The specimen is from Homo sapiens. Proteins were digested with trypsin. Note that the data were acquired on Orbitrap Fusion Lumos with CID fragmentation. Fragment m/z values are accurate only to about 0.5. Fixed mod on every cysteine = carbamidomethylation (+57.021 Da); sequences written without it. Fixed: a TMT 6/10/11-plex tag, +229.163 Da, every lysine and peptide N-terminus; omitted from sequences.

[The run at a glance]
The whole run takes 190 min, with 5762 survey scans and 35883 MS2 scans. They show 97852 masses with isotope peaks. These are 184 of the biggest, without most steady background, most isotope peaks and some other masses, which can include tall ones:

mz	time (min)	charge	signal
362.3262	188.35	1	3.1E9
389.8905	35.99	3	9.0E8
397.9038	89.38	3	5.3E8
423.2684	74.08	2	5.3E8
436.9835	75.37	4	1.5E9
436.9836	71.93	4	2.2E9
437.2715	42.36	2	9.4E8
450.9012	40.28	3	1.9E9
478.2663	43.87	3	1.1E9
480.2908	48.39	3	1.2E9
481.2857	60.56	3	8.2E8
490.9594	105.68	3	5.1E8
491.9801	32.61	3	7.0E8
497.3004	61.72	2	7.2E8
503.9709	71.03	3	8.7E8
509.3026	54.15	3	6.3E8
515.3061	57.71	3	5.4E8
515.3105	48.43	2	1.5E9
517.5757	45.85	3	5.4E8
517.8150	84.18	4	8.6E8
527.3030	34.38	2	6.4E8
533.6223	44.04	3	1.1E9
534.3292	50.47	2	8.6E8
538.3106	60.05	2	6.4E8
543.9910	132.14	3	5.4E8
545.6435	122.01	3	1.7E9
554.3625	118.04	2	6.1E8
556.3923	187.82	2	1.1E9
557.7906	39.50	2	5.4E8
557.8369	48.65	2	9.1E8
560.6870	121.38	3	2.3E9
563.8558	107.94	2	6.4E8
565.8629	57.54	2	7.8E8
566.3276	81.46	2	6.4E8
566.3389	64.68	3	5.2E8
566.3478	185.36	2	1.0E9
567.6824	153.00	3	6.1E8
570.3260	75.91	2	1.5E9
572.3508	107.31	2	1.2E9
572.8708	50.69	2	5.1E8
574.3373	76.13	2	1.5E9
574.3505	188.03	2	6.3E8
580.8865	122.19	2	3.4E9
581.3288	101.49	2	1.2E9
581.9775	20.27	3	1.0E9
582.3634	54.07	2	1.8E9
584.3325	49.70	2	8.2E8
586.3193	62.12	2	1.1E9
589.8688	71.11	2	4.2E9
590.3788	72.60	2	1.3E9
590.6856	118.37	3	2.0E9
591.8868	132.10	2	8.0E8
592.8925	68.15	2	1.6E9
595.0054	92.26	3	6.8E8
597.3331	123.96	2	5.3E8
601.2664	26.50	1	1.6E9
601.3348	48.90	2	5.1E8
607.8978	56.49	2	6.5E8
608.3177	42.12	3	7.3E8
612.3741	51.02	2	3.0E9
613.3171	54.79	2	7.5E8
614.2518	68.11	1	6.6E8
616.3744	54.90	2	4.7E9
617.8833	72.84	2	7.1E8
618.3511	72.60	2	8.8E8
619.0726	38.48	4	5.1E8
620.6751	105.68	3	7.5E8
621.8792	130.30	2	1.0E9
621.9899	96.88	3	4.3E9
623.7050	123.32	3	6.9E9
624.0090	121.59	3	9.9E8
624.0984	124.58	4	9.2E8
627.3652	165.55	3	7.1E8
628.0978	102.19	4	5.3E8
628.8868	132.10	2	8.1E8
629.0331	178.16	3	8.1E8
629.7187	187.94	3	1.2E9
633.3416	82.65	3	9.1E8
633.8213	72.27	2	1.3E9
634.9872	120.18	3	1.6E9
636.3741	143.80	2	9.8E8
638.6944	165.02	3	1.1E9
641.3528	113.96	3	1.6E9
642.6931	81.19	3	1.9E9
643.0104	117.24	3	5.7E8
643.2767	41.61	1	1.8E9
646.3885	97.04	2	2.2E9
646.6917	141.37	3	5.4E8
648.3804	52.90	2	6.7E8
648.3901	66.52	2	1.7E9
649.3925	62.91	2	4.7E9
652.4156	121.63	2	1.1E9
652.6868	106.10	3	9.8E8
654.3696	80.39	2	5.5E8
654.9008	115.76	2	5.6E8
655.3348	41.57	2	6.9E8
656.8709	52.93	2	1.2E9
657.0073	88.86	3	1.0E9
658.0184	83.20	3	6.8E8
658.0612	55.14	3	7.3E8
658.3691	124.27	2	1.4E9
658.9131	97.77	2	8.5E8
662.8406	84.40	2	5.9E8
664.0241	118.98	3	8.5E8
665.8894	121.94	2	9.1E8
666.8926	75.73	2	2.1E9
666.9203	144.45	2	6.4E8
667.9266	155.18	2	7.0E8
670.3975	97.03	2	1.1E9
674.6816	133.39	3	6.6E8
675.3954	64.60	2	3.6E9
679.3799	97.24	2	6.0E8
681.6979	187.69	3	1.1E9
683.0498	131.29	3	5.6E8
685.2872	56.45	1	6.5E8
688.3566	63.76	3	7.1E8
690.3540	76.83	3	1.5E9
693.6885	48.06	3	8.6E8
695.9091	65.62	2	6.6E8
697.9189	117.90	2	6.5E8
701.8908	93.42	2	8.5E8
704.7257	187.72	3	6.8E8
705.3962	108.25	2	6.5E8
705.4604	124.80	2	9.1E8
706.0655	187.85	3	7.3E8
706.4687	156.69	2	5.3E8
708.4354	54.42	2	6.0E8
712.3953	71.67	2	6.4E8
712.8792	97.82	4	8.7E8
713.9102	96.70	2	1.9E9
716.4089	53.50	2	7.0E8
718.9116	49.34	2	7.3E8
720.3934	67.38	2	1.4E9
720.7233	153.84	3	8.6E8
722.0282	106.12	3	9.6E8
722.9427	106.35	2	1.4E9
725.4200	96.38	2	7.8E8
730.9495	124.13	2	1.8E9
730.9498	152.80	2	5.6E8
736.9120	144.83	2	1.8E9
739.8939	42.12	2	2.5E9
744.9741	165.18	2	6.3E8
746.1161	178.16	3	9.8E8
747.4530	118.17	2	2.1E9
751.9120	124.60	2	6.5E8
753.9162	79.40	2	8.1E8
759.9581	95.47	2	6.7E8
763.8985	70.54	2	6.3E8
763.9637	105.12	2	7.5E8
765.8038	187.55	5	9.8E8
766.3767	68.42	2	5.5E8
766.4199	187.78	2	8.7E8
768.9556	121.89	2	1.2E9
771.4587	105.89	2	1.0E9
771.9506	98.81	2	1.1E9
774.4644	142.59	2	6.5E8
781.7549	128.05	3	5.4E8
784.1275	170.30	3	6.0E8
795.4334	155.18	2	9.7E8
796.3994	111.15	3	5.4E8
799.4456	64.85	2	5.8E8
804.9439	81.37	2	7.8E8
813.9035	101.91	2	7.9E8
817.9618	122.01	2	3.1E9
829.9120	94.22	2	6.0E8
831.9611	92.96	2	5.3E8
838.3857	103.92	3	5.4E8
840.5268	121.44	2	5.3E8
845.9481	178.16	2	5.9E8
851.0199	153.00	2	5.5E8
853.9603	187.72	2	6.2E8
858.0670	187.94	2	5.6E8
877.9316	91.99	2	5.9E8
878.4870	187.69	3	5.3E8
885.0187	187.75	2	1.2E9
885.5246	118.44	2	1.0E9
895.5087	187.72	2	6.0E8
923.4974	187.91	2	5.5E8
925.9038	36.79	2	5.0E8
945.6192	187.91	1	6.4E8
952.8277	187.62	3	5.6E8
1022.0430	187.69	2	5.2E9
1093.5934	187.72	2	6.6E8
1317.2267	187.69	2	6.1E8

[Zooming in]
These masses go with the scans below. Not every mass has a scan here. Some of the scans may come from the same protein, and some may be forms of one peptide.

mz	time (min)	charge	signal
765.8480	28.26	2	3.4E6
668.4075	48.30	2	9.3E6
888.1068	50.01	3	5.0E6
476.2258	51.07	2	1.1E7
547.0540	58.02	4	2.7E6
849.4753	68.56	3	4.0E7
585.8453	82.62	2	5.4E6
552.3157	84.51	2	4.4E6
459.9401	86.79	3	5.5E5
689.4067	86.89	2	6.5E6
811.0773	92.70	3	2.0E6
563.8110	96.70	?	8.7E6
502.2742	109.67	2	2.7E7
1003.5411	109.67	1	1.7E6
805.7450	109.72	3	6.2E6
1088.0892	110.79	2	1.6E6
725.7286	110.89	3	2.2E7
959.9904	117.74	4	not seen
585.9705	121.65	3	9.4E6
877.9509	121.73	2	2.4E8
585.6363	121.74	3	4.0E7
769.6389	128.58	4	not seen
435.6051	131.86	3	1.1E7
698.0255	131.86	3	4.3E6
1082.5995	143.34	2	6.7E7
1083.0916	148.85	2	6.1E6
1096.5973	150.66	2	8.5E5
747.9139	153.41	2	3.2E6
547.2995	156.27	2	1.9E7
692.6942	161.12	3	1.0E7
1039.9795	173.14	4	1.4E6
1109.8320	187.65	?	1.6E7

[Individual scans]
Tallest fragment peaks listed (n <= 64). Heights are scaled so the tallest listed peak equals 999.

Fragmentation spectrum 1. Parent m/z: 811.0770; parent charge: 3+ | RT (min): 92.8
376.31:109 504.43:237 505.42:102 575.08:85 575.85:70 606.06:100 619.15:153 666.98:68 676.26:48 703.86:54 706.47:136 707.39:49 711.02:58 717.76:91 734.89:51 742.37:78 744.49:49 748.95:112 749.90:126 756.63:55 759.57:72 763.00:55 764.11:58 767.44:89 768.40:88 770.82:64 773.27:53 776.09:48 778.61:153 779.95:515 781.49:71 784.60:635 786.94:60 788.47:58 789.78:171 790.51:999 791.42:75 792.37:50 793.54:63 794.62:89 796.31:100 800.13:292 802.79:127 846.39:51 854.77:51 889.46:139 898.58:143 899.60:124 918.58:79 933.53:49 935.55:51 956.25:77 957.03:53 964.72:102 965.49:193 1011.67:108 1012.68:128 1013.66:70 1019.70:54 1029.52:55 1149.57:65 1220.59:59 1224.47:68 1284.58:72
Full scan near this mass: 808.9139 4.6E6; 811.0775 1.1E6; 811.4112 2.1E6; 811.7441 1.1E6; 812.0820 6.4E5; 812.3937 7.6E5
Match: YQVFMLHSNM[Oxidation]QTSDQK, 0.98
Ion assignments: y5-NH3 = 790.51; y2 = 504.43; b5 = 898.58; y4 = 706.47; b10^2 = 748.95; y1 = 376.31; b6 = 1011.67; b14^2 = 964.72; y2+i = 505.42; b4 or y11^2 = 767.44; b7^2 = 575.08; y6-NH3 = 918.58; y5-NH3+i = 791.42; y10^2 = 711.02; y6 = 935.55; y4+i = 707.39

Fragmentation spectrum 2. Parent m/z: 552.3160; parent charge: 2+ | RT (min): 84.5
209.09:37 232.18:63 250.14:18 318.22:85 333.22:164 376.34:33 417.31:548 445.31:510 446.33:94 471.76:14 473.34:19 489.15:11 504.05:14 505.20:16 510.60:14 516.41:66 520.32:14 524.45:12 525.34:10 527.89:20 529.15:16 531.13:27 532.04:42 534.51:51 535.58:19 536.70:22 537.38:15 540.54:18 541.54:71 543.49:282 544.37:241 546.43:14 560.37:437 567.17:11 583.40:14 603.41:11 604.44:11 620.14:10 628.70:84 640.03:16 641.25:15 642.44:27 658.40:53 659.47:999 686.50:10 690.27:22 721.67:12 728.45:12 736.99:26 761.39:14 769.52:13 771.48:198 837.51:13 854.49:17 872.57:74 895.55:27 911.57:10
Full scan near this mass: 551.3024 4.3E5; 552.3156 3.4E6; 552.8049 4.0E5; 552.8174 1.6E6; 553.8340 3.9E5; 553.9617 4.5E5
Match: unknown

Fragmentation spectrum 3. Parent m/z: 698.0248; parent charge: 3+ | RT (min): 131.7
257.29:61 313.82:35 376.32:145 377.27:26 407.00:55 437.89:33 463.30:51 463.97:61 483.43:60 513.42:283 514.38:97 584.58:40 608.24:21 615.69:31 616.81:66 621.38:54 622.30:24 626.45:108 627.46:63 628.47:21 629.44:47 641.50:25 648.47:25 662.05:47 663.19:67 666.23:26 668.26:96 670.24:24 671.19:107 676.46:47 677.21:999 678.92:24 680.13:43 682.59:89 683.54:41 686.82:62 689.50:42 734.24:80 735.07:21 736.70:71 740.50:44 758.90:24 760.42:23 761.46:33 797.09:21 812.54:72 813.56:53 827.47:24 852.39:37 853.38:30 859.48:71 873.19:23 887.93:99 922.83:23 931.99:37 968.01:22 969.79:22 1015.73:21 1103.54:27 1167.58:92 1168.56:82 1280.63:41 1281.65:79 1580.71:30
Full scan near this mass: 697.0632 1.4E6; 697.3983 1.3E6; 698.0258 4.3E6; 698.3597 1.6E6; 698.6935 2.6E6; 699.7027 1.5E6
Match: EM[Oxidation]DACLSDIWLHK, 0.99
Ion assignments: y2 = 513.42; y1 = 376.32; y3 = 626.45; y2+i = 514.38; b8 = 1167.58; b8+i = 1168.56; b10^2 = 734.24; y4 = 812.54; y10^2 = 736.70; y2^2 = 257.29; b6^2 = 483.43; y4^2 = 407.00; b3 = 621.38; b9 = 1280.63; b5 = 852.39; y3^2 = 313.82; y1+i = 377.27; b3+i = 622.30

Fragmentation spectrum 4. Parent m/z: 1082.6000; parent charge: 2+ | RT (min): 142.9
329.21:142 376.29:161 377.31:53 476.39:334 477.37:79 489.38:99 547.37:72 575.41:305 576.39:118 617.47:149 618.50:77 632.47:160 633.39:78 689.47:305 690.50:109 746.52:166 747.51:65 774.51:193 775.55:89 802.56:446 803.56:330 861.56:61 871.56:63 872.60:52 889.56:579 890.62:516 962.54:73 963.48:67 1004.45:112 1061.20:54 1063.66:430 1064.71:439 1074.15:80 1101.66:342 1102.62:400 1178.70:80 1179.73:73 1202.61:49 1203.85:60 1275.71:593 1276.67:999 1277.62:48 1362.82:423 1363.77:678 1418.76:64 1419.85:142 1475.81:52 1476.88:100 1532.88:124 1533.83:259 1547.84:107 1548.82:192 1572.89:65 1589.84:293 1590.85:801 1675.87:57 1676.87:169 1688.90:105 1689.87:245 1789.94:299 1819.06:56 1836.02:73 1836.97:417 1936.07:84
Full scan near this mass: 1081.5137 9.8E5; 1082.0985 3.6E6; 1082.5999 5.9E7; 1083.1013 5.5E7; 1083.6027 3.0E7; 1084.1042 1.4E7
Match: VFVGGLSPDTSEEQIK, 0.99
Ion assignments: y9 = 1275.71; b7 = 889.56; b6 = 802.56; y7 = 1063.66; y10 = 1362.82; b9 = 1101.66; b2 = 476.39; b3 = 575.41; b5 = 689.47; y13 = 1589.84; a6 = 774.51; y4 = 746.52; y1 = 376.29; b4 = 632.47; y3 = 617.47; b1 = 329.21; y12 = 1532.88; b3+i = 576.39; b5+i = 690.50; b13 = 1547.84; y14 = 1688.90; y2 = 489.38; y8 = 1178.70; b2+i = 477.37; b4+i = 633.39; y3+i = 618.50; y6 = 962.54; y8+i = 1179.73; y15 = 1836.02; a3 = 547.37; y13-NH3 = 1572.89; y4+i = 747.51; b12 = 1418.76; b7-H2O = 871.56; a7 = 861.56; b14 = 1675.87; y15-NH3 = 1819.06; y1+i = 377.31; y11 = 1475.81; b10 = 1202.61

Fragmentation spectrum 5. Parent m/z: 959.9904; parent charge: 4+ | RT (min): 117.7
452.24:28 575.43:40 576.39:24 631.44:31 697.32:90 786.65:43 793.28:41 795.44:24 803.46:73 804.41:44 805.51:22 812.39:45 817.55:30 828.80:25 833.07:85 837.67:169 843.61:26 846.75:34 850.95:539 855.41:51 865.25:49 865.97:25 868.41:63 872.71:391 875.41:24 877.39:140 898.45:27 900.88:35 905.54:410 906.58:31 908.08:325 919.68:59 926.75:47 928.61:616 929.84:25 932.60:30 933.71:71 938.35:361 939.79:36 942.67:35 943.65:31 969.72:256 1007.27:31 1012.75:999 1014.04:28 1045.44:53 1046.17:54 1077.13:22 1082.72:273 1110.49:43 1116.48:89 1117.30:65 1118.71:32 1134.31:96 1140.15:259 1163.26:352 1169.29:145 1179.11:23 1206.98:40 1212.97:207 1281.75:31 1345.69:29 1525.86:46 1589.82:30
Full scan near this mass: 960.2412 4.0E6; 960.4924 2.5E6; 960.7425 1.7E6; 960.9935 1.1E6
Match: not identified

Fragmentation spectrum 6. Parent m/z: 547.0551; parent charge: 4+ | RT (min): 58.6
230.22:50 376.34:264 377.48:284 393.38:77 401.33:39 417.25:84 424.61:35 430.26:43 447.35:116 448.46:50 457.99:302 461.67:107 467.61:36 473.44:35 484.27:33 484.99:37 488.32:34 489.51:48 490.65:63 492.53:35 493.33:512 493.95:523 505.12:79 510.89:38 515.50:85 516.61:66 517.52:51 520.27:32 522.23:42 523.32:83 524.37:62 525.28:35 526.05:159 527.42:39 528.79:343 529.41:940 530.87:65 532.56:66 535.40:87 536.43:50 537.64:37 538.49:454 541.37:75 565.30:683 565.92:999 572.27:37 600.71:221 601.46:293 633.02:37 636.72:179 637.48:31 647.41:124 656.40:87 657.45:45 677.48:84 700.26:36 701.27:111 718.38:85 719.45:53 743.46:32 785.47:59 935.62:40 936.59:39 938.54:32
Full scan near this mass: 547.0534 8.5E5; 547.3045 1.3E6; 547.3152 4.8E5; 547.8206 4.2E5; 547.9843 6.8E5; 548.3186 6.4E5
Match: EALLEEAAPPAEVHRPAR, 0.99
Ion assignments: y10^2 = 565.30; b7^2 = 493.33; b8^2 = 528.79; b6^2 = 457.99; y10^3 = 377.48; y11^2 = 600.71; y12^2 = 636.72; b16^3 = 647.41; y13^2 = 701.27; b4 = 656.40; y6-NH3 = 718.38; b5 = 785.47; b4+i = 657.45; b2 = 430.26; y8 = 935.62

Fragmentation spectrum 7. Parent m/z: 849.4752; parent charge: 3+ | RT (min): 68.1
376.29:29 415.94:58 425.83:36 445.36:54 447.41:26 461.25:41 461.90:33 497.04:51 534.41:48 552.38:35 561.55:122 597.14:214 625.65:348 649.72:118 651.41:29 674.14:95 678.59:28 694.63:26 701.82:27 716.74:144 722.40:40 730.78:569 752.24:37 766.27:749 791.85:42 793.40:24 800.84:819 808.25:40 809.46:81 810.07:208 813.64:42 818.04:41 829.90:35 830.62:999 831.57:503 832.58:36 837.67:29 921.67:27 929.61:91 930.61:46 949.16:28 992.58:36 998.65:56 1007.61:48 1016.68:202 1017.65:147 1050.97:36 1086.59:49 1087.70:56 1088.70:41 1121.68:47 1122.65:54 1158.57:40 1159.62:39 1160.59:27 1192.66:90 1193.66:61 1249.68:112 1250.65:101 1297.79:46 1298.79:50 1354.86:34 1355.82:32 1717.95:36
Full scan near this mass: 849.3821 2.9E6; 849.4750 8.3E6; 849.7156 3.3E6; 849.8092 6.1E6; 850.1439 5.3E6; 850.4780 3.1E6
Match: QGVHAAGAAEAGPLASVPAQSAK, 0.99
Ion assignments: y6 = 830.62; b16-H2O^2 or b16-NH3^2 = 800.84; b15^2 = 766.27; b14^2 or y22^3 = 730.78; y6+i = 831.57; b12^2 = 625.65; b11^2 = 597.14; y8 = 1016.68; y8+i = 1017.65; b10^2 = 561.55; y11^2 = 649.72; b12 = 1249.68; b12+i = 1250.65; b13^2 = 674.14; y7 = 929.61; b11 = 1192.66; b16^2 = 809.46; b11+i = 1193.66; y6^2 = 415.94; y9 = 1087.70; y3 = 534.41; b10 = 1121.68; y7+i = 930.61; y11 = 1297.79; y9+i = 1088.70; b5 = 722.40; b7^2 = 425.83; b9 = 992.58; y12 = 1354.86; y12+i = 1355.82; b4 = 651.41; y1 = 376.29; b8 = 921.67; y2 = 447.41; b6 = 793.40

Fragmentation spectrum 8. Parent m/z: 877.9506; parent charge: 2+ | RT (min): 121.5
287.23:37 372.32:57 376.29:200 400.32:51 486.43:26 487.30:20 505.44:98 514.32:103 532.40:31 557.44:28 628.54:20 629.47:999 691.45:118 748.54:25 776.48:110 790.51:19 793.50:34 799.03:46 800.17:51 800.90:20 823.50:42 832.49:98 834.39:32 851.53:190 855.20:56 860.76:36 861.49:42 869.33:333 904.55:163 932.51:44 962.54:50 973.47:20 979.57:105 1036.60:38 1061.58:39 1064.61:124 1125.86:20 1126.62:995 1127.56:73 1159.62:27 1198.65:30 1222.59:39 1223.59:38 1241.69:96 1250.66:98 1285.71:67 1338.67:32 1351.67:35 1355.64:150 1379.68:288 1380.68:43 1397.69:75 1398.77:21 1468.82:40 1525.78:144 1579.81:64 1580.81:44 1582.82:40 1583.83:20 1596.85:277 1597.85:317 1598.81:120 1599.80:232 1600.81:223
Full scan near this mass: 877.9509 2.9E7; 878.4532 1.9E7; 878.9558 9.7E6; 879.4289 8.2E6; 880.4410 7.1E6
Match: GLNDFQCWEK, 0.99
Ion assignments: b4 = 629.47; y6 = 1126.62; precursor-H2O^2 = 869.33; b9 = 1379.68; y1 = 376.29; y4 = 851.53; b6 = 904.55; y8 = 1355.64; b7 = 1064.61; y3 = 691.45; b5 = 776.48; y5 = 979.57; b3 = 514.32; y2 = 505.44; b8 = 1250.66; y7 = 1241.69; y6+i = 1127.56; a2 = 372.32; b2 = 400.32; y5-NH3 = 962.54; b9+i = 1380.68; y9 = 1468.82; a8 = 1222.59; a7 = 1036.60; b1 = 287.23; a9 = 1351.67; y8-NH3 = 1338.67; y4-NH3 = 834.39; a3 = 486.43; a5 = 748.54

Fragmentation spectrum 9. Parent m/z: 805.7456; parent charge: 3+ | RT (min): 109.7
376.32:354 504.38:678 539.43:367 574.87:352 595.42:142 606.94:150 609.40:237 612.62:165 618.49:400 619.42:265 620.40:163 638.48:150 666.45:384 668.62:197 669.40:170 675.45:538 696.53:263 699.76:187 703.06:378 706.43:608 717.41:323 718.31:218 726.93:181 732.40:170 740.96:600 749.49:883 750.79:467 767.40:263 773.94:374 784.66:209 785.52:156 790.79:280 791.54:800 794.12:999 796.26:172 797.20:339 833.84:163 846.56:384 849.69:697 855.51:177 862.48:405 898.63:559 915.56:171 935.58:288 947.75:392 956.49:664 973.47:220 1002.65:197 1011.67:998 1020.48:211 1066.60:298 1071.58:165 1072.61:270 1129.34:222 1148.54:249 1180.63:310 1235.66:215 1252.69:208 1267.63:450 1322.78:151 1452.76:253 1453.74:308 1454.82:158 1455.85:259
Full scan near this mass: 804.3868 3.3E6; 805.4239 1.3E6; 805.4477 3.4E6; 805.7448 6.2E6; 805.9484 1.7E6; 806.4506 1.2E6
Against scan 1, the neutral mass is about 15.99 Da lighter. Shared peaks include scan 1's b7^2, y1, y2, y4 and y6. Shifted by that mass, divided by the ion's charge: scan 1's b10^2 to 740.96, b14^2 to 956.49, y10^2 to 703.06.
Match: YQVFMLHSNMQTSDQK, 0.99
Ion assignments: b6 or b15-H2O^2 = 1011.67; b4-H2O = 749.49; y2 = 504.38; b14^2 = 956.49; y4 = 706.43; b10^2 = 740.96; y13^2 = 898.63; b9^2 = 675.45; y9 = 1267.63; b8^2 = 618.49; b9-H2O^2 = 666.45; b12-H2O^2 = 846.56; y10^2 = 703.06; y1 = 376.32; b7^2 = 574.87; y8 = 1180.63; y7 = 1066.60; y6 = 935.58; y3 = 619.42; b4 = 767.40; b7 = 1148.54; b8-H2O^2 = 609.40; b8 = 1235.66; b15^2 = 1020.48; b12^2 = 855.51

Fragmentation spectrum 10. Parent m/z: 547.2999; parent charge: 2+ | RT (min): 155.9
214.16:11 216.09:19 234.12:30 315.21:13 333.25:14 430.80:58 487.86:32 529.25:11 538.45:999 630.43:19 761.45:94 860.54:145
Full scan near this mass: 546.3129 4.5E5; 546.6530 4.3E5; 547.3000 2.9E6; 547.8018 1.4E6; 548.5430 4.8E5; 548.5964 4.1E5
Match: TWLMVNT, 0.98
Ion assignments: precursor-H2O^2 = 538.45; b5 = 860.54; b4 = 761.45; b5^2 = 430.80; y2 = 234.12; b3 = 630.43; y2-H2O = 216.09; y3 = 333.25; y3-H2O = 315.21

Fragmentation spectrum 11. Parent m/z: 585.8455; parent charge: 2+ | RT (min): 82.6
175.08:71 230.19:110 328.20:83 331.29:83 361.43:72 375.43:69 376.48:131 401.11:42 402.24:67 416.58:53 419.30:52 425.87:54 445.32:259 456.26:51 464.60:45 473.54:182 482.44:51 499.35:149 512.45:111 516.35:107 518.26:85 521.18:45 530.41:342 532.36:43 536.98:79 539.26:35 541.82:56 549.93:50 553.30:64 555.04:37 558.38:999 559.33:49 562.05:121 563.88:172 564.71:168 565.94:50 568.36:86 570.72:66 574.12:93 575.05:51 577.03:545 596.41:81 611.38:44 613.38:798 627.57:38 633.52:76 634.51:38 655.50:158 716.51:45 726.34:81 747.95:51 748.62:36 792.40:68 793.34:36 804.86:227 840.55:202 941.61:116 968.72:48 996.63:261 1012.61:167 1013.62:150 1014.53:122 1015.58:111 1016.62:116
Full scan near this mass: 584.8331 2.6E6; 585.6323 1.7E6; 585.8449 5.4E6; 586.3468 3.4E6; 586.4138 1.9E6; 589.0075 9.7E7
Match: TNLPPPFR, 0.99
Ion assignments: b3 = 558.38; y5 = 613.38; precursor-H2O^2 = 577.03; a3 = 530.41; b7 = 996.63; b2 = 445.32; y7 = 840.55; b4 = 655.50; y4-NH3 = 499.35; y4 = 516.35; b1 = 331.29; y5-NH3 = 596.41; y6 = 726.34; y1 = 175.08; y3-NH3 = 402.24; y3 = 419.30; b3+i = 559.33; a7 = 968.72

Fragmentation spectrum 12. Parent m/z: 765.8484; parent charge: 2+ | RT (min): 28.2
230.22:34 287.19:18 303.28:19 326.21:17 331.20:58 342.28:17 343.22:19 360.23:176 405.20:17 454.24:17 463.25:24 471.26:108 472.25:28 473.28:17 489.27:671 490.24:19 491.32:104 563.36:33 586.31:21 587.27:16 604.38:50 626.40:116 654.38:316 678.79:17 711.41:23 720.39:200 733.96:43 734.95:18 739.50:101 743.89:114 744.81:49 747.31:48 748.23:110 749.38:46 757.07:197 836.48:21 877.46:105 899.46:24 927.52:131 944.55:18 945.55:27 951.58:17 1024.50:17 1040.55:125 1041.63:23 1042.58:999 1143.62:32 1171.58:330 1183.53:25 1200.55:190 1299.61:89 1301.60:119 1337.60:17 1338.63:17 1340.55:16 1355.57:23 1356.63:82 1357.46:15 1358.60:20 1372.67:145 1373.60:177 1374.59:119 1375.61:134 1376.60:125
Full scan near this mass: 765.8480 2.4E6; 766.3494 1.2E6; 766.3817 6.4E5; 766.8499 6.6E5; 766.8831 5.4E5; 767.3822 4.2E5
Match: TCYICDEQGR, 0.99
Ion assignments: b6 = 1042.58; y4 = 489.27; b7 = 1171.58; b3 = 654.38; precursor-H2O^2 = 757.07; y9 = 1200.55; y3 = 360.23; b5 = 927.52; y8 = 1040.55; a3 = 626.40; y4-H2O = 471.26; y7 = 877.46; b2 = 491.32; a4 = 739.50; b8 = 1299.61; b9 = 1356.63; b1 = 331.20; y5 = 604.38; y6-NH3 = 747.31; a7 = 1143.62; y9-NH3 = 1183.53; a5 = 899.46; a2 = 463.25; y8+i = 1041.63; y5-H2O = 586.31; a1 = 303.28; y4+i = 490.24; b6-H2O = 1024.50; y3-H2O = 342.28; b9+i = 1357.46

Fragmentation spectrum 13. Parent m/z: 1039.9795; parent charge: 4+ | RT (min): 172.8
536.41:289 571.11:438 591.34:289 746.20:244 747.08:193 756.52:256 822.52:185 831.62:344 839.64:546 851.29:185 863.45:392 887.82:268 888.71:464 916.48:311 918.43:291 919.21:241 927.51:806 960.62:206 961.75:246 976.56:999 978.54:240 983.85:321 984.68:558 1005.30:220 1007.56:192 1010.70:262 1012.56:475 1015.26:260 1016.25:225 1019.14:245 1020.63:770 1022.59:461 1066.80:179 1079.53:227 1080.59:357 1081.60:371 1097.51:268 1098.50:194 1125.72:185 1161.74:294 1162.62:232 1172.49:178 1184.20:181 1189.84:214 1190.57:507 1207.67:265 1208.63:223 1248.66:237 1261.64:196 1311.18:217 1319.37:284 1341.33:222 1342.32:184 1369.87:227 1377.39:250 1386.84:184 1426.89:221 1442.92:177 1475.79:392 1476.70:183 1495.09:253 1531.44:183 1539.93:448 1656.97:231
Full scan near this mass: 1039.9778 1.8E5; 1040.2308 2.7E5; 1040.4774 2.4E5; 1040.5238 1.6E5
Match: QAFHVTCAQFAGLLCEEEGNGADNVQYCGYCK isolated at M+2, 0.70 or QAFHVTCAQFAGLLCEEEGN[Deamidated]GADNVQYCGYCK isolated at M+1, 0.10
A deamidated peptide is hard to tell from a heavier isotope of the unmodified one.
Ion assignments (first sequence): y5 = 916.48; y2 = 536.41; b14^2 = 887.82; y7 = 1207.67; y4 = 756.52; b11^2 = 746.20; y6 = 1079.53; y7+i = 1208.63; b19^2 = 1189.84

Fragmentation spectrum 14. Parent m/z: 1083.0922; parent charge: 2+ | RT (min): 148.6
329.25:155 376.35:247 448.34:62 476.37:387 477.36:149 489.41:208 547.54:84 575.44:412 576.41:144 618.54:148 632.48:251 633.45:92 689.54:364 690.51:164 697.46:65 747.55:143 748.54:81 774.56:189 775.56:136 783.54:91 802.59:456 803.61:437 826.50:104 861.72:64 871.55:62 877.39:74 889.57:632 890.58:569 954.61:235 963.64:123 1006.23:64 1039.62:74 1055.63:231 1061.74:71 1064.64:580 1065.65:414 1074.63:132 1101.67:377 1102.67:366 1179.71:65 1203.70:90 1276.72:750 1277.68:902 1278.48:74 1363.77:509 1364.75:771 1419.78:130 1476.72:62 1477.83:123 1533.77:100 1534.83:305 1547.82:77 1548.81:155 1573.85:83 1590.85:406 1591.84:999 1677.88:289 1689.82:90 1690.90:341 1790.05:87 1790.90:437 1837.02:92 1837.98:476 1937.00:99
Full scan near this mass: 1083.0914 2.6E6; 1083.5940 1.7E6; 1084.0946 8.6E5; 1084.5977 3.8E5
Against scan 4, the neutral mass is about 0.98 Da heavier. Shared peaks include scan 4's b4, b5, b6, b7, b9, b13, y1 and y2.
Match: VFVGGLSPDTSEEQ[Deamidated]IK, 0.98
Ion assignments: y9 = 1276.72; b7 = 889.57; y7 = 1064.64; y10 = 1363.77; b6 = 802.59; y7+i = 1065.65; b3 = 575.44; y13 = 1590.85; b2 = 476.37; b9 = 1101.67; b5 = 689.54; b4 = 632.48; y1 = 376.35; y2 = 489.41; a6 = 774.56; b5+i = 690.51; b1 = 329.25; b2+i = 477.36; y3 = 618.54; b3+i = 576.41; y4 = 747.55; y6 = 963.64; y12 = 1533.77; y15 = 1837.02; b4+i = 633.45; y14 = 1689.82; b15 = 1790.05; a3 = 547.54; y13-NH3 = 1573.85; y4+i = 748.54; b13 = 1547.82; y8 = 1179.71; a7 = 861.72; a2 = 448.34; y11 = 1476.72; b7-H2O = 871.55

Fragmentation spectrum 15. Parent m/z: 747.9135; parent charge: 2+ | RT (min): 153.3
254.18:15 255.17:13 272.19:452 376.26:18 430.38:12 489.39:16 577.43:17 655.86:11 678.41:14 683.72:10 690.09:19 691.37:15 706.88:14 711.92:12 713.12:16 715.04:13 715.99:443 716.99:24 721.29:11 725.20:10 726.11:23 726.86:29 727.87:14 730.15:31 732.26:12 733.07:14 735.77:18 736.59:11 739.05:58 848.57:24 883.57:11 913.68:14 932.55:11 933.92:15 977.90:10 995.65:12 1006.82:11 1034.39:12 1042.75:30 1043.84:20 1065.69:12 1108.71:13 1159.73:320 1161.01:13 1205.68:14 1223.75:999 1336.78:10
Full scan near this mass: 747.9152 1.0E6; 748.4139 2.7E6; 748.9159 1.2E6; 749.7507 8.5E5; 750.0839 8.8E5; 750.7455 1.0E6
Match: SIFTGLM[Oxidation]IDPR, 0.99
Ion assignments: b9 = 1223.75; y2 = 272.19; precursor-H2O^2 = 739.05; b6 = 848.57

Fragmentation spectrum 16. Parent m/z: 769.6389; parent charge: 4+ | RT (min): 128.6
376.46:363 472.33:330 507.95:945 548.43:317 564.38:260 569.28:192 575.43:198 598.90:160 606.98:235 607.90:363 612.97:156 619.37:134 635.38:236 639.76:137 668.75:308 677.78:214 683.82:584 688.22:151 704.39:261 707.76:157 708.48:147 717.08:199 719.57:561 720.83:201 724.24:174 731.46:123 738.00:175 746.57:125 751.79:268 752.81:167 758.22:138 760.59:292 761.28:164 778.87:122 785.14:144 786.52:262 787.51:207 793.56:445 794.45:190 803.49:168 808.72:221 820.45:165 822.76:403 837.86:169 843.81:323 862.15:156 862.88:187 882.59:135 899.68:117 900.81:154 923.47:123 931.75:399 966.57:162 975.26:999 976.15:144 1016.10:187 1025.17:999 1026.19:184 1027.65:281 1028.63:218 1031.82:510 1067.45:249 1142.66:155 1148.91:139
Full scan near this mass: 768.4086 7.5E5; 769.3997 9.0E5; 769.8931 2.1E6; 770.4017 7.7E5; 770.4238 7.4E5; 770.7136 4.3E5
Match: AHDGGIYAISW[Dioxidation]SPDSTHLLSASGDK, 0.90
Ion assignments: y16^2 = 975.26; b8^2 = 507.95; y17^2 = 1031.82; y6 = 793.56; y14^2 = 822.76; y15^2 = 931.75; b10^2 = 607.90; y1 = 376.46; b7^2 = 472.33; b22^3 = 843.81; y3 = 548.43; b12^2 = 760.59; b9^2 = 564.38; y18^2 = 1067.45; y4 = 635.38; b11^2 = 717.08; y6+i = 794.45; y19^2 = 1148.91; y13^2 = 778.87

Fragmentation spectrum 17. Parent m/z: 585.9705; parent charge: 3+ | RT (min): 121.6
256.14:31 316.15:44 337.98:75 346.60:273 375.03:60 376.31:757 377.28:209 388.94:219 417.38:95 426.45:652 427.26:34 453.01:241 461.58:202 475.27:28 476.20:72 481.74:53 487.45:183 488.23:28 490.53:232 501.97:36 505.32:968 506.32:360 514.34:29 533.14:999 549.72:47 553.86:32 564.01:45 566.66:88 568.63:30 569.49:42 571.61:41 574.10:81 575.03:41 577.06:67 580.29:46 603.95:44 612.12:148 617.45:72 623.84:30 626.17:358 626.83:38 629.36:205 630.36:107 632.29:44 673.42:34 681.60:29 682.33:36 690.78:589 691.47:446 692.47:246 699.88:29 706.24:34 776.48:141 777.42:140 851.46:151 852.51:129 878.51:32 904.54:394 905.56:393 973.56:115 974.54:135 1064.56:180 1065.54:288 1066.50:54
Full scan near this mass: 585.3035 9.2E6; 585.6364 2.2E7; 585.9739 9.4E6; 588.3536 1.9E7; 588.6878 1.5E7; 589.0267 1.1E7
Match: GLNDFQCWEK isolated at M+1, 0.99
Ion assignments: b7^2 = 533.14; y2 = 505.32; y1 = 376.31; y4^2 = 426.45; b9^2 = 690.78; y3 = 691.47; b6 = 904.54; y2+i = 506.32; b8^2 = 626.17; y3+i = 692.47; b6^2 = 453.01; y5^2 = 490.53; b5^2 = 388.94; y1+i = 377.28; b4 = 629.36; y2-H2O = 487.45; b7 = 1064.56; y4 = 851.46; b5 = 776.48; b4+i = 630.36; y6^2 = 564.01; y3-H2O = 673.42; b3 = 514.34

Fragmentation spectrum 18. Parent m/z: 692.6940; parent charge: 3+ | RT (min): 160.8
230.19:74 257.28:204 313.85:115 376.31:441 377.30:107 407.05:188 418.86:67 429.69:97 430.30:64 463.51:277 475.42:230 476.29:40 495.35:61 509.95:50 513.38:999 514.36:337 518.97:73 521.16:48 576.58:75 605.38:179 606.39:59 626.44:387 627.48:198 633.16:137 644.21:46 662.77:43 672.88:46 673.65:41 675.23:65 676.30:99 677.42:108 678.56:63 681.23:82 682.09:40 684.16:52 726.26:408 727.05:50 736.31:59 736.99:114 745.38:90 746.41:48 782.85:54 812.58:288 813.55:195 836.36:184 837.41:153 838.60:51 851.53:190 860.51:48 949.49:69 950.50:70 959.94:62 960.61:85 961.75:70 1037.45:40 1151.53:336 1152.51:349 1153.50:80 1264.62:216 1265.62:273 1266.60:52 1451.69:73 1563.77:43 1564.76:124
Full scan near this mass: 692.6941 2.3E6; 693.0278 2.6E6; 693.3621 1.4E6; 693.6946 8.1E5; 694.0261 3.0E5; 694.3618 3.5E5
Relative to scan 3, this peptide measures about 15.99 Da lighter. The peaks in common include scan 3's y1, y2, y2^2, y3, y3^2, y4, y4^2 and y10^2. Moved by the same mass, divided by the ion's charge: scan 3's b3 to 605.38, b5 to 836.36, b6^2 to 475.42, b8 to 1151.53, b9 to 1264.62.
Match: EMDACLSDIWLHK, 0.99
Ion assignments: y2 = 513.38; y1 = 376.31; b10^2 = 726.26; y3 = 626.44; y2+i = 514.36; b8 = 1151.53; y4 = 812.58; y5^2 = 463.51; b6^2 = 475.42; b9 = 1264.62; y2^2 = 257.28; y3+i = 627.48; y4+i = 813.55; y4^2 = 407.05; b5 = 836.36; b3 = 605.38; b9^2 = 633.16; y3^2 = 313.85; y1+i = 377.30; b4 = 676.30; b8^2 = 576.58; b7^2 = 518.97; b6 = 949.49; y2-H2O = 495.35; y10^2 = 736.31; b3+i = 606.39; b7-H2O^2 = 509.95; b11 = 1563.77

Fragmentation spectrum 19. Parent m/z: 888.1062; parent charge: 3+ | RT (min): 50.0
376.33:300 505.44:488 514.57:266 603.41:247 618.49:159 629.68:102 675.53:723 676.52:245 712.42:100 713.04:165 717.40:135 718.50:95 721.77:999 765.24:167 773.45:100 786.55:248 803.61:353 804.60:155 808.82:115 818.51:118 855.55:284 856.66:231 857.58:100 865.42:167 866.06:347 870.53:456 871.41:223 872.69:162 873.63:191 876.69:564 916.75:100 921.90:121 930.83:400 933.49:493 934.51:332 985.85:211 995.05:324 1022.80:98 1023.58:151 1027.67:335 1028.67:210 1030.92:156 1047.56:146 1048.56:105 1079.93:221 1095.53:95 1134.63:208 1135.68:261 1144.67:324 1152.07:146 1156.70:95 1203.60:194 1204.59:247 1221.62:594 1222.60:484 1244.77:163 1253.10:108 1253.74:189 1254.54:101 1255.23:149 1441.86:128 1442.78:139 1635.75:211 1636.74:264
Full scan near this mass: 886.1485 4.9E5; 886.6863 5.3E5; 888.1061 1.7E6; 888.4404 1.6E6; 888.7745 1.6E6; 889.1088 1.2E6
Match: MLENTDNSSPSTEHSQGLEK, 0.99
Ion assignments: y11^2 = 721.77; y4 = 675.53; b9 = 1221.62; b6 = 933.49; y2 = 505.44; b9+i = 1222.60; b15^2 = 930.83; y5 = 803.61; y7 = 1027.67; b6+i = 934.51; y1 = 376.33; y7^2 = 514.57; b13+i = 1636.74; y5-NH3 = 786.55; b9-NH3 = 1204.59; b3 = 603.41; y4+i = 676.52; b18^2 = 1079.93; b13 = 1635.75; y7+i = 1028.67; b8 = 1134.63; b9-H2O = 1203.60; y6-NH3 = 873.63; y14^2 = 865.42; y12^2 = 765.24; y3 = 618.49; y17^2 = 1030.92; y5+i = 804.60; b7 = 1047.56; y11+i = 1442.78; b4 = 717.40; y11 = 1441.86; b5 = 818.51; y13^2 = 808.82; b7+i = 1048.56; y9^2 = 629.68; y11-H2O^2 = 712.42; y8 = 1156.70

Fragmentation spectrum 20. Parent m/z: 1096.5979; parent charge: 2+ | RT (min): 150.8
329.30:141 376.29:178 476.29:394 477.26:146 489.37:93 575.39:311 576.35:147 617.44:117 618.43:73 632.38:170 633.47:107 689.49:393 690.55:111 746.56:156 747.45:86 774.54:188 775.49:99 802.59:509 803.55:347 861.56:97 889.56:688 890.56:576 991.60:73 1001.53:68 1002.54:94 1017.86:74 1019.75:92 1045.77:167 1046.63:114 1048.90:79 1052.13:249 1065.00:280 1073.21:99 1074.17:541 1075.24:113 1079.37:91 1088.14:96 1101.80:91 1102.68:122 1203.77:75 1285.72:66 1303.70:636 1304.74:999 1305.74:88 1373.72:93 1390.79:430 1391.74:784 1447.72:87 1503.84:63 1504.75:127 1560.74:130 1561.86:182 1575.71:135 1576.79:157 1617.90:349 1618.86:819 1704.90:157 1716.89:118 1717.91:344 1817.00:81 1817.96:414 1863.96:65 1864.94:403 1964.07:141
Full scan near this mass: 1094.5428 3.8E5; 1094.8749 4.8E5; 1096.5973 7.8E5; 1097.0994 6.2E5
Relative to scan 4, this peptide measures about 28.00 Da heavier. The peaks in common include scan 4's b4, b5, b6, b7, y1, y2, y3 and y4. Shifted by that mass: scan 4's b13 to 1575.71, y9 to 1303.70, y10 to 1390.79, y11 to 1503.84, y12 to 1560.74.
Match: VFVGGLSPDTS[Formyl]EEQIK, 0.55 or VFVGGLSPDT[Formyl]SEEQIK, 0.30
Localization is not certain.
Ion assignments (first sequence): b7 = 889.56; y9 = 1303.70; b6 = 802.59; y10 = 1390.79; b2 = 476.29; b5 = 689.49; y13 = 1617.90; b3 = 575.39; a6 = 774.54; y1 = 376.29; b4 = 632.38; b13+i = 1576.79; y4 = 746.56; b3+i = 576.35; b2+i = 477.26; b1 = 329.30; b13 = 1575.71; y12 = 1560.74; y14 = 1716.89; y3 = 617.44; b5+i = 690.55; a7 = 861.56; y10-NH3 = 1373.72; y2 = 489.37; y4+i = 747.45; b15 = 1817.00; y9-H2O = 1285.72; y15 = 1863.96; y11 = 1503.84

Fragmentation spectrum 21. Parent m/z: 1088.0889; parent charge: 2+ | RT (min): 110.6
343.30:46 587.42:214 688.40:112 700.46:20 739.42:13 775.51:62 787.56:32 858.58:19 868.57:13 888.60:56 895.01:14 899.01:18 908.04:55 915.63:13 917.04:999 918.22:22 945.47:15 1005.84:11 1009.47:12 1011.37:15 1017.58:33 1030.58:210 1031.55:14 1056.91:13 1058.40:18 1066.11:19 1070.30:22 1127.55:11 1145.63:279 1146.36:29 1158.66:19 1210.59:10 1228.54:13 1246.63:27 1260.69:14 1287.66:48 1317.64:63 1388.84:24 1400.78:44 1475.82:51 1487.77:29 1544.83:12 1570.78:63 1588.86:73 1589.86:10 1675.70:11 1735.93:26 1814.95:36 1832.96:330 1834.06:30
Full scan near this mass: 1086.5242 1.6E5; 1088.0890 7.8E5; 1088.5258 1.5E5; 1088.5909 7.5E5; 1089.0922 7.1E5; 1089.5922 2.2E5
Match: LPPYSAGDGAELSTPGGK, 0.99
Ion assignments: y17^2 = 917.04; y17 = 1832.96; y10 = 1145.63; y4 = 587.42; b8 = 1030.58; y5 = 688.40; b14 = 1588.86; b14-H2O = 1570.78; y12 = 1317.64; y6 = 775.51; y7 = 888.60; y17-H2O^2 = 908.04; y14 = 1475.82; b11 = 1287.66; b1 = 343.30; b12 = 1400.78; y17-H2O = 1814.95; y8 = 1017.58; b5 = 787.56; y17+i = 1834.06; b13 = 1487.77; y16 = 1735.93; y13 = 1388.84; b4 = 700.46; b10 = 1158.66; b6 = 858.58; b8+i = 1031.55; b14+i = 1589.86

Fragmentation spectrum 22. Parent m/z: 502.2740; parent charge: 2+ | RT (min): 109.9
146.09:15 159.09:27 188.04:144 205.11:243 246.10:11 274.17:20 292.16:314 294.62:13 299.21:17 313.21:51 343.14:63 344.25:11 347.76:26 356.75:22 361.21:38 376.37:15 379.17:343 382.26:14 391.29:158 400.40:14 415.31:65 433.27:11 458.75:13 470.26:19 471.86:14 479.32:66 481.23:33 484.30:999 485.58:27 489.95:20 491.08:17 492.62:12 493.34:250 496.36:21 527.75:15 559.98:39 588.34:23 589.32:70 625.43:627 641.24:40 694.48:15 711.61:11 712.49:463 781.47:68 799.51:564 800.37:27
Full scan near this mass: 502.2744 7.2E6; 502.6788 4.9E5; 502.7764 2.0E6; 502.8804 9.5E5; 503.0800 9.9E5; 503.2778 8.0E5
Match: ANPISSW, 0.99
Ion assignments: a3 = 484.30; b4 = 625.43; b6 = 799.51; b5 = 712.49; y3 = 379.17; y2 = 292.16; precursor-H2O^2 = 493.34; y1 = 205.11; y1-NH3 = 188.04; y5 = 589.32; b6-H2O = 781.47; b2 = 415.31; y3-H2O = 361.21; imm. W = 159.09; b6+i = 800.37

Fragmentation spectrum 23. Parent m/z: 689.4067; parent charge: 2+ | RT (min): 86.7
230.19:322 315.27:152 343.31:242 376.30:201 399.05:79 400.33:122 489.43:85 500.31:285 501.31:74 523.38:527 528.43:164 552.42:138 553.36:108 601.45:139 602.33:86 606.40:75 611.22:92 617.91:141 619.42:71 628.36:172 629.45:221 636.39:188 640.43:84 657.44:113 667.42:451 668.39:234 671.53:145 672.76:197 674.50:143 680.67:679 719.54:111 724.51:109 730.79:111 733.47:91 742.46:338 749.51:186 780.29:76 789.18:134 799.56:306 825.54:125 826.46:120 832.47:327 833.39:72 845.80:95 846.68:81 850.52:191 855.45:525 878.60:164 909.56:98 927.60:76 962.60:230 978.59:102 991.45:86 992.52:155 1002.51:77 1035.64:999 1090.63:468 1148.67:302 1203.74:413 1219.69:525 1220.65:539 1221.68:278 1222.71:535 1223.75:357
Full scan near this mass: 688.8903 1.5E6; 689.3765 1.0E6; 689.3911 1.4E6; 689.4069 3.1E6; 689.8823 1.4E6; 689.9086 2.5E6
Match: IGQTIGYQIR, 0.99
Ion assignments: y9 = 1035.64; precursor-H2O^2 = 680.67; b8 = 1090.63; b9 = 1203.74; b5 = 742.46; b6 = 799.56; a3 = 500.31; b1 = 343.31; b7 = 962.60; b4 = 629.45; y7 = 850.52; y5 = 636.39; y6 = 749.51; b3 = 528.43; a1 = 315.27; a4 = 601.45; b2 = 400.33; b5-H2O = 724.51; y8 = 978.59; y5-NH3 = 619.42

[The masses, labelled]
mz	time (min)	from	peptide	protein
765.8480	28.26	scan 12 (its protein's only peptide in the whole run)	TCYICDEQGR	MLLT10 (rests on one peptide)
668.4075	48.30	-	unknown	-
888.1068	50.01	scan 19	MLENTDNSSPSTEHSQGLEK	ZC3HAV1L
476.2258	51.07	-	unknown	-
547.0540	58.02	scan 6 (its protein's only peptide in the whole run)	EALLEEAAPPAEVHRPAR	SSH1 (rests on one peptide)
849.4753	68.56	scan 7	QGVHAAGAAEAGPLASVPAQSAK	ZC3HAV1L
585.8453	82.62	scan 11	TNLPPPFR	C2orf76
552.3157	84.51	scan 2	unknown	-
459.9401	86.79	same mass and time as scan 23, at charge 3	IGQTIGYQIR	YTHDC2
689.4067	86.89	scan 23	IGQTIGYQIR	YTHDC2
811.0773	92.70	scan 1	YQVFMLHSNM[Oxidation]QTSDQK	YTHDC2
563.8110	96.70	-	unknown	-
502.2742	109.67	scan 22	ANPISSW	C2orf76
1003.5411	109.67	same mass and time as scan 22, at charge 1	ANPISSW	C2orf76
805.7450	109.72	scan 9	YQVFMLHSNMQTSDQK	YTHDC2
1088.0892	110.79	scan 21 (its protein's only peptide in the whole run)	LPPYSAGDGAELSTPGGK	RIOX2 (rests on one peptide)
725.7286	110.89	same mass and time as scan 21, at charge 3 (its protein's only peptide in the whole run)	LPPYSAGDGAELSTPGGK	RIOX2 (rests on one peptide)
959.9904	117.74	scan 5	unknown	-
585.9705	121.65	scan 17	GLNDFQCWEK isolated at M+1	GINS3
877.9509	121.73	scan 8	GLNDFQCWEK	GINS3
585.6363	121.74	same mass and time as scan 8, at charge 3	GLNDFQCWEK	GINS3
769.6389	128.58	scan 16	AHDGGIYAISW[Dioxidation]SPDSTHLLSASGDK	WDR1
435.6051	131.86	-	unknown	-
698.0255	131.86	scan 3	EM[Oxidation]DACLSDIWLHK	YTHDC2
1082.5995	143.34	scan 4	VFVGGLSPDTSEEQIK	HNRNPDL
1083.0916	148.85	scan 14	VFVGGLSPDTSEEQ[Deamidated]IK	HNRNPDL
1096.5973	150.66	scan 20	VFVGGLSPDTS[Formyl]EEQIK (site uncertain)	HNRNPDL
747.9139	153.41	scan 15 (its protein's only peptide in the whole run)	SIFTGLM[Oxidation]IDPR	WDR75 (rests on one peptide)
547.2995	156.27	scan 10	TWLMVNT	ERAP2
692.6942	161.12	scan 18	EMDACLSDIWLHK	YTHDC2
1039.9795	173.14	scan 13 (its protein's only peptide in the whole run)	QAFHVTCAQFAGLLCEEEGNGADNVQYCGYCK isolated at M+2 (uncertain)	MLLT10, if the peptide is right (rests on one peptide)
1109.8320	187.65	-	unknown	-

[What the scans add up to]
- Scans 1, 3, 9, 18 and 23: 3 peptides of 3'-5' RNA helicase YTHDC2 (YTHDC2, Q9H6S0). These scans cover residues 268-277, 468-480 and 656-671 of its 1430 residues.
- Scans 7 and 19: 2 peptides of Zinc finger CCCH-type antiviral protein 1-like (ZC3HAV1L, Q96H79). These scans cover residues 249-291 of its 300 residues.
- Scans 11 and 22: 2 peptides of UPF0538 protein C2orf76 (C2orf76, Q3KRA6). These scans cover residues 50-57 and 120-126 of its 126 residues.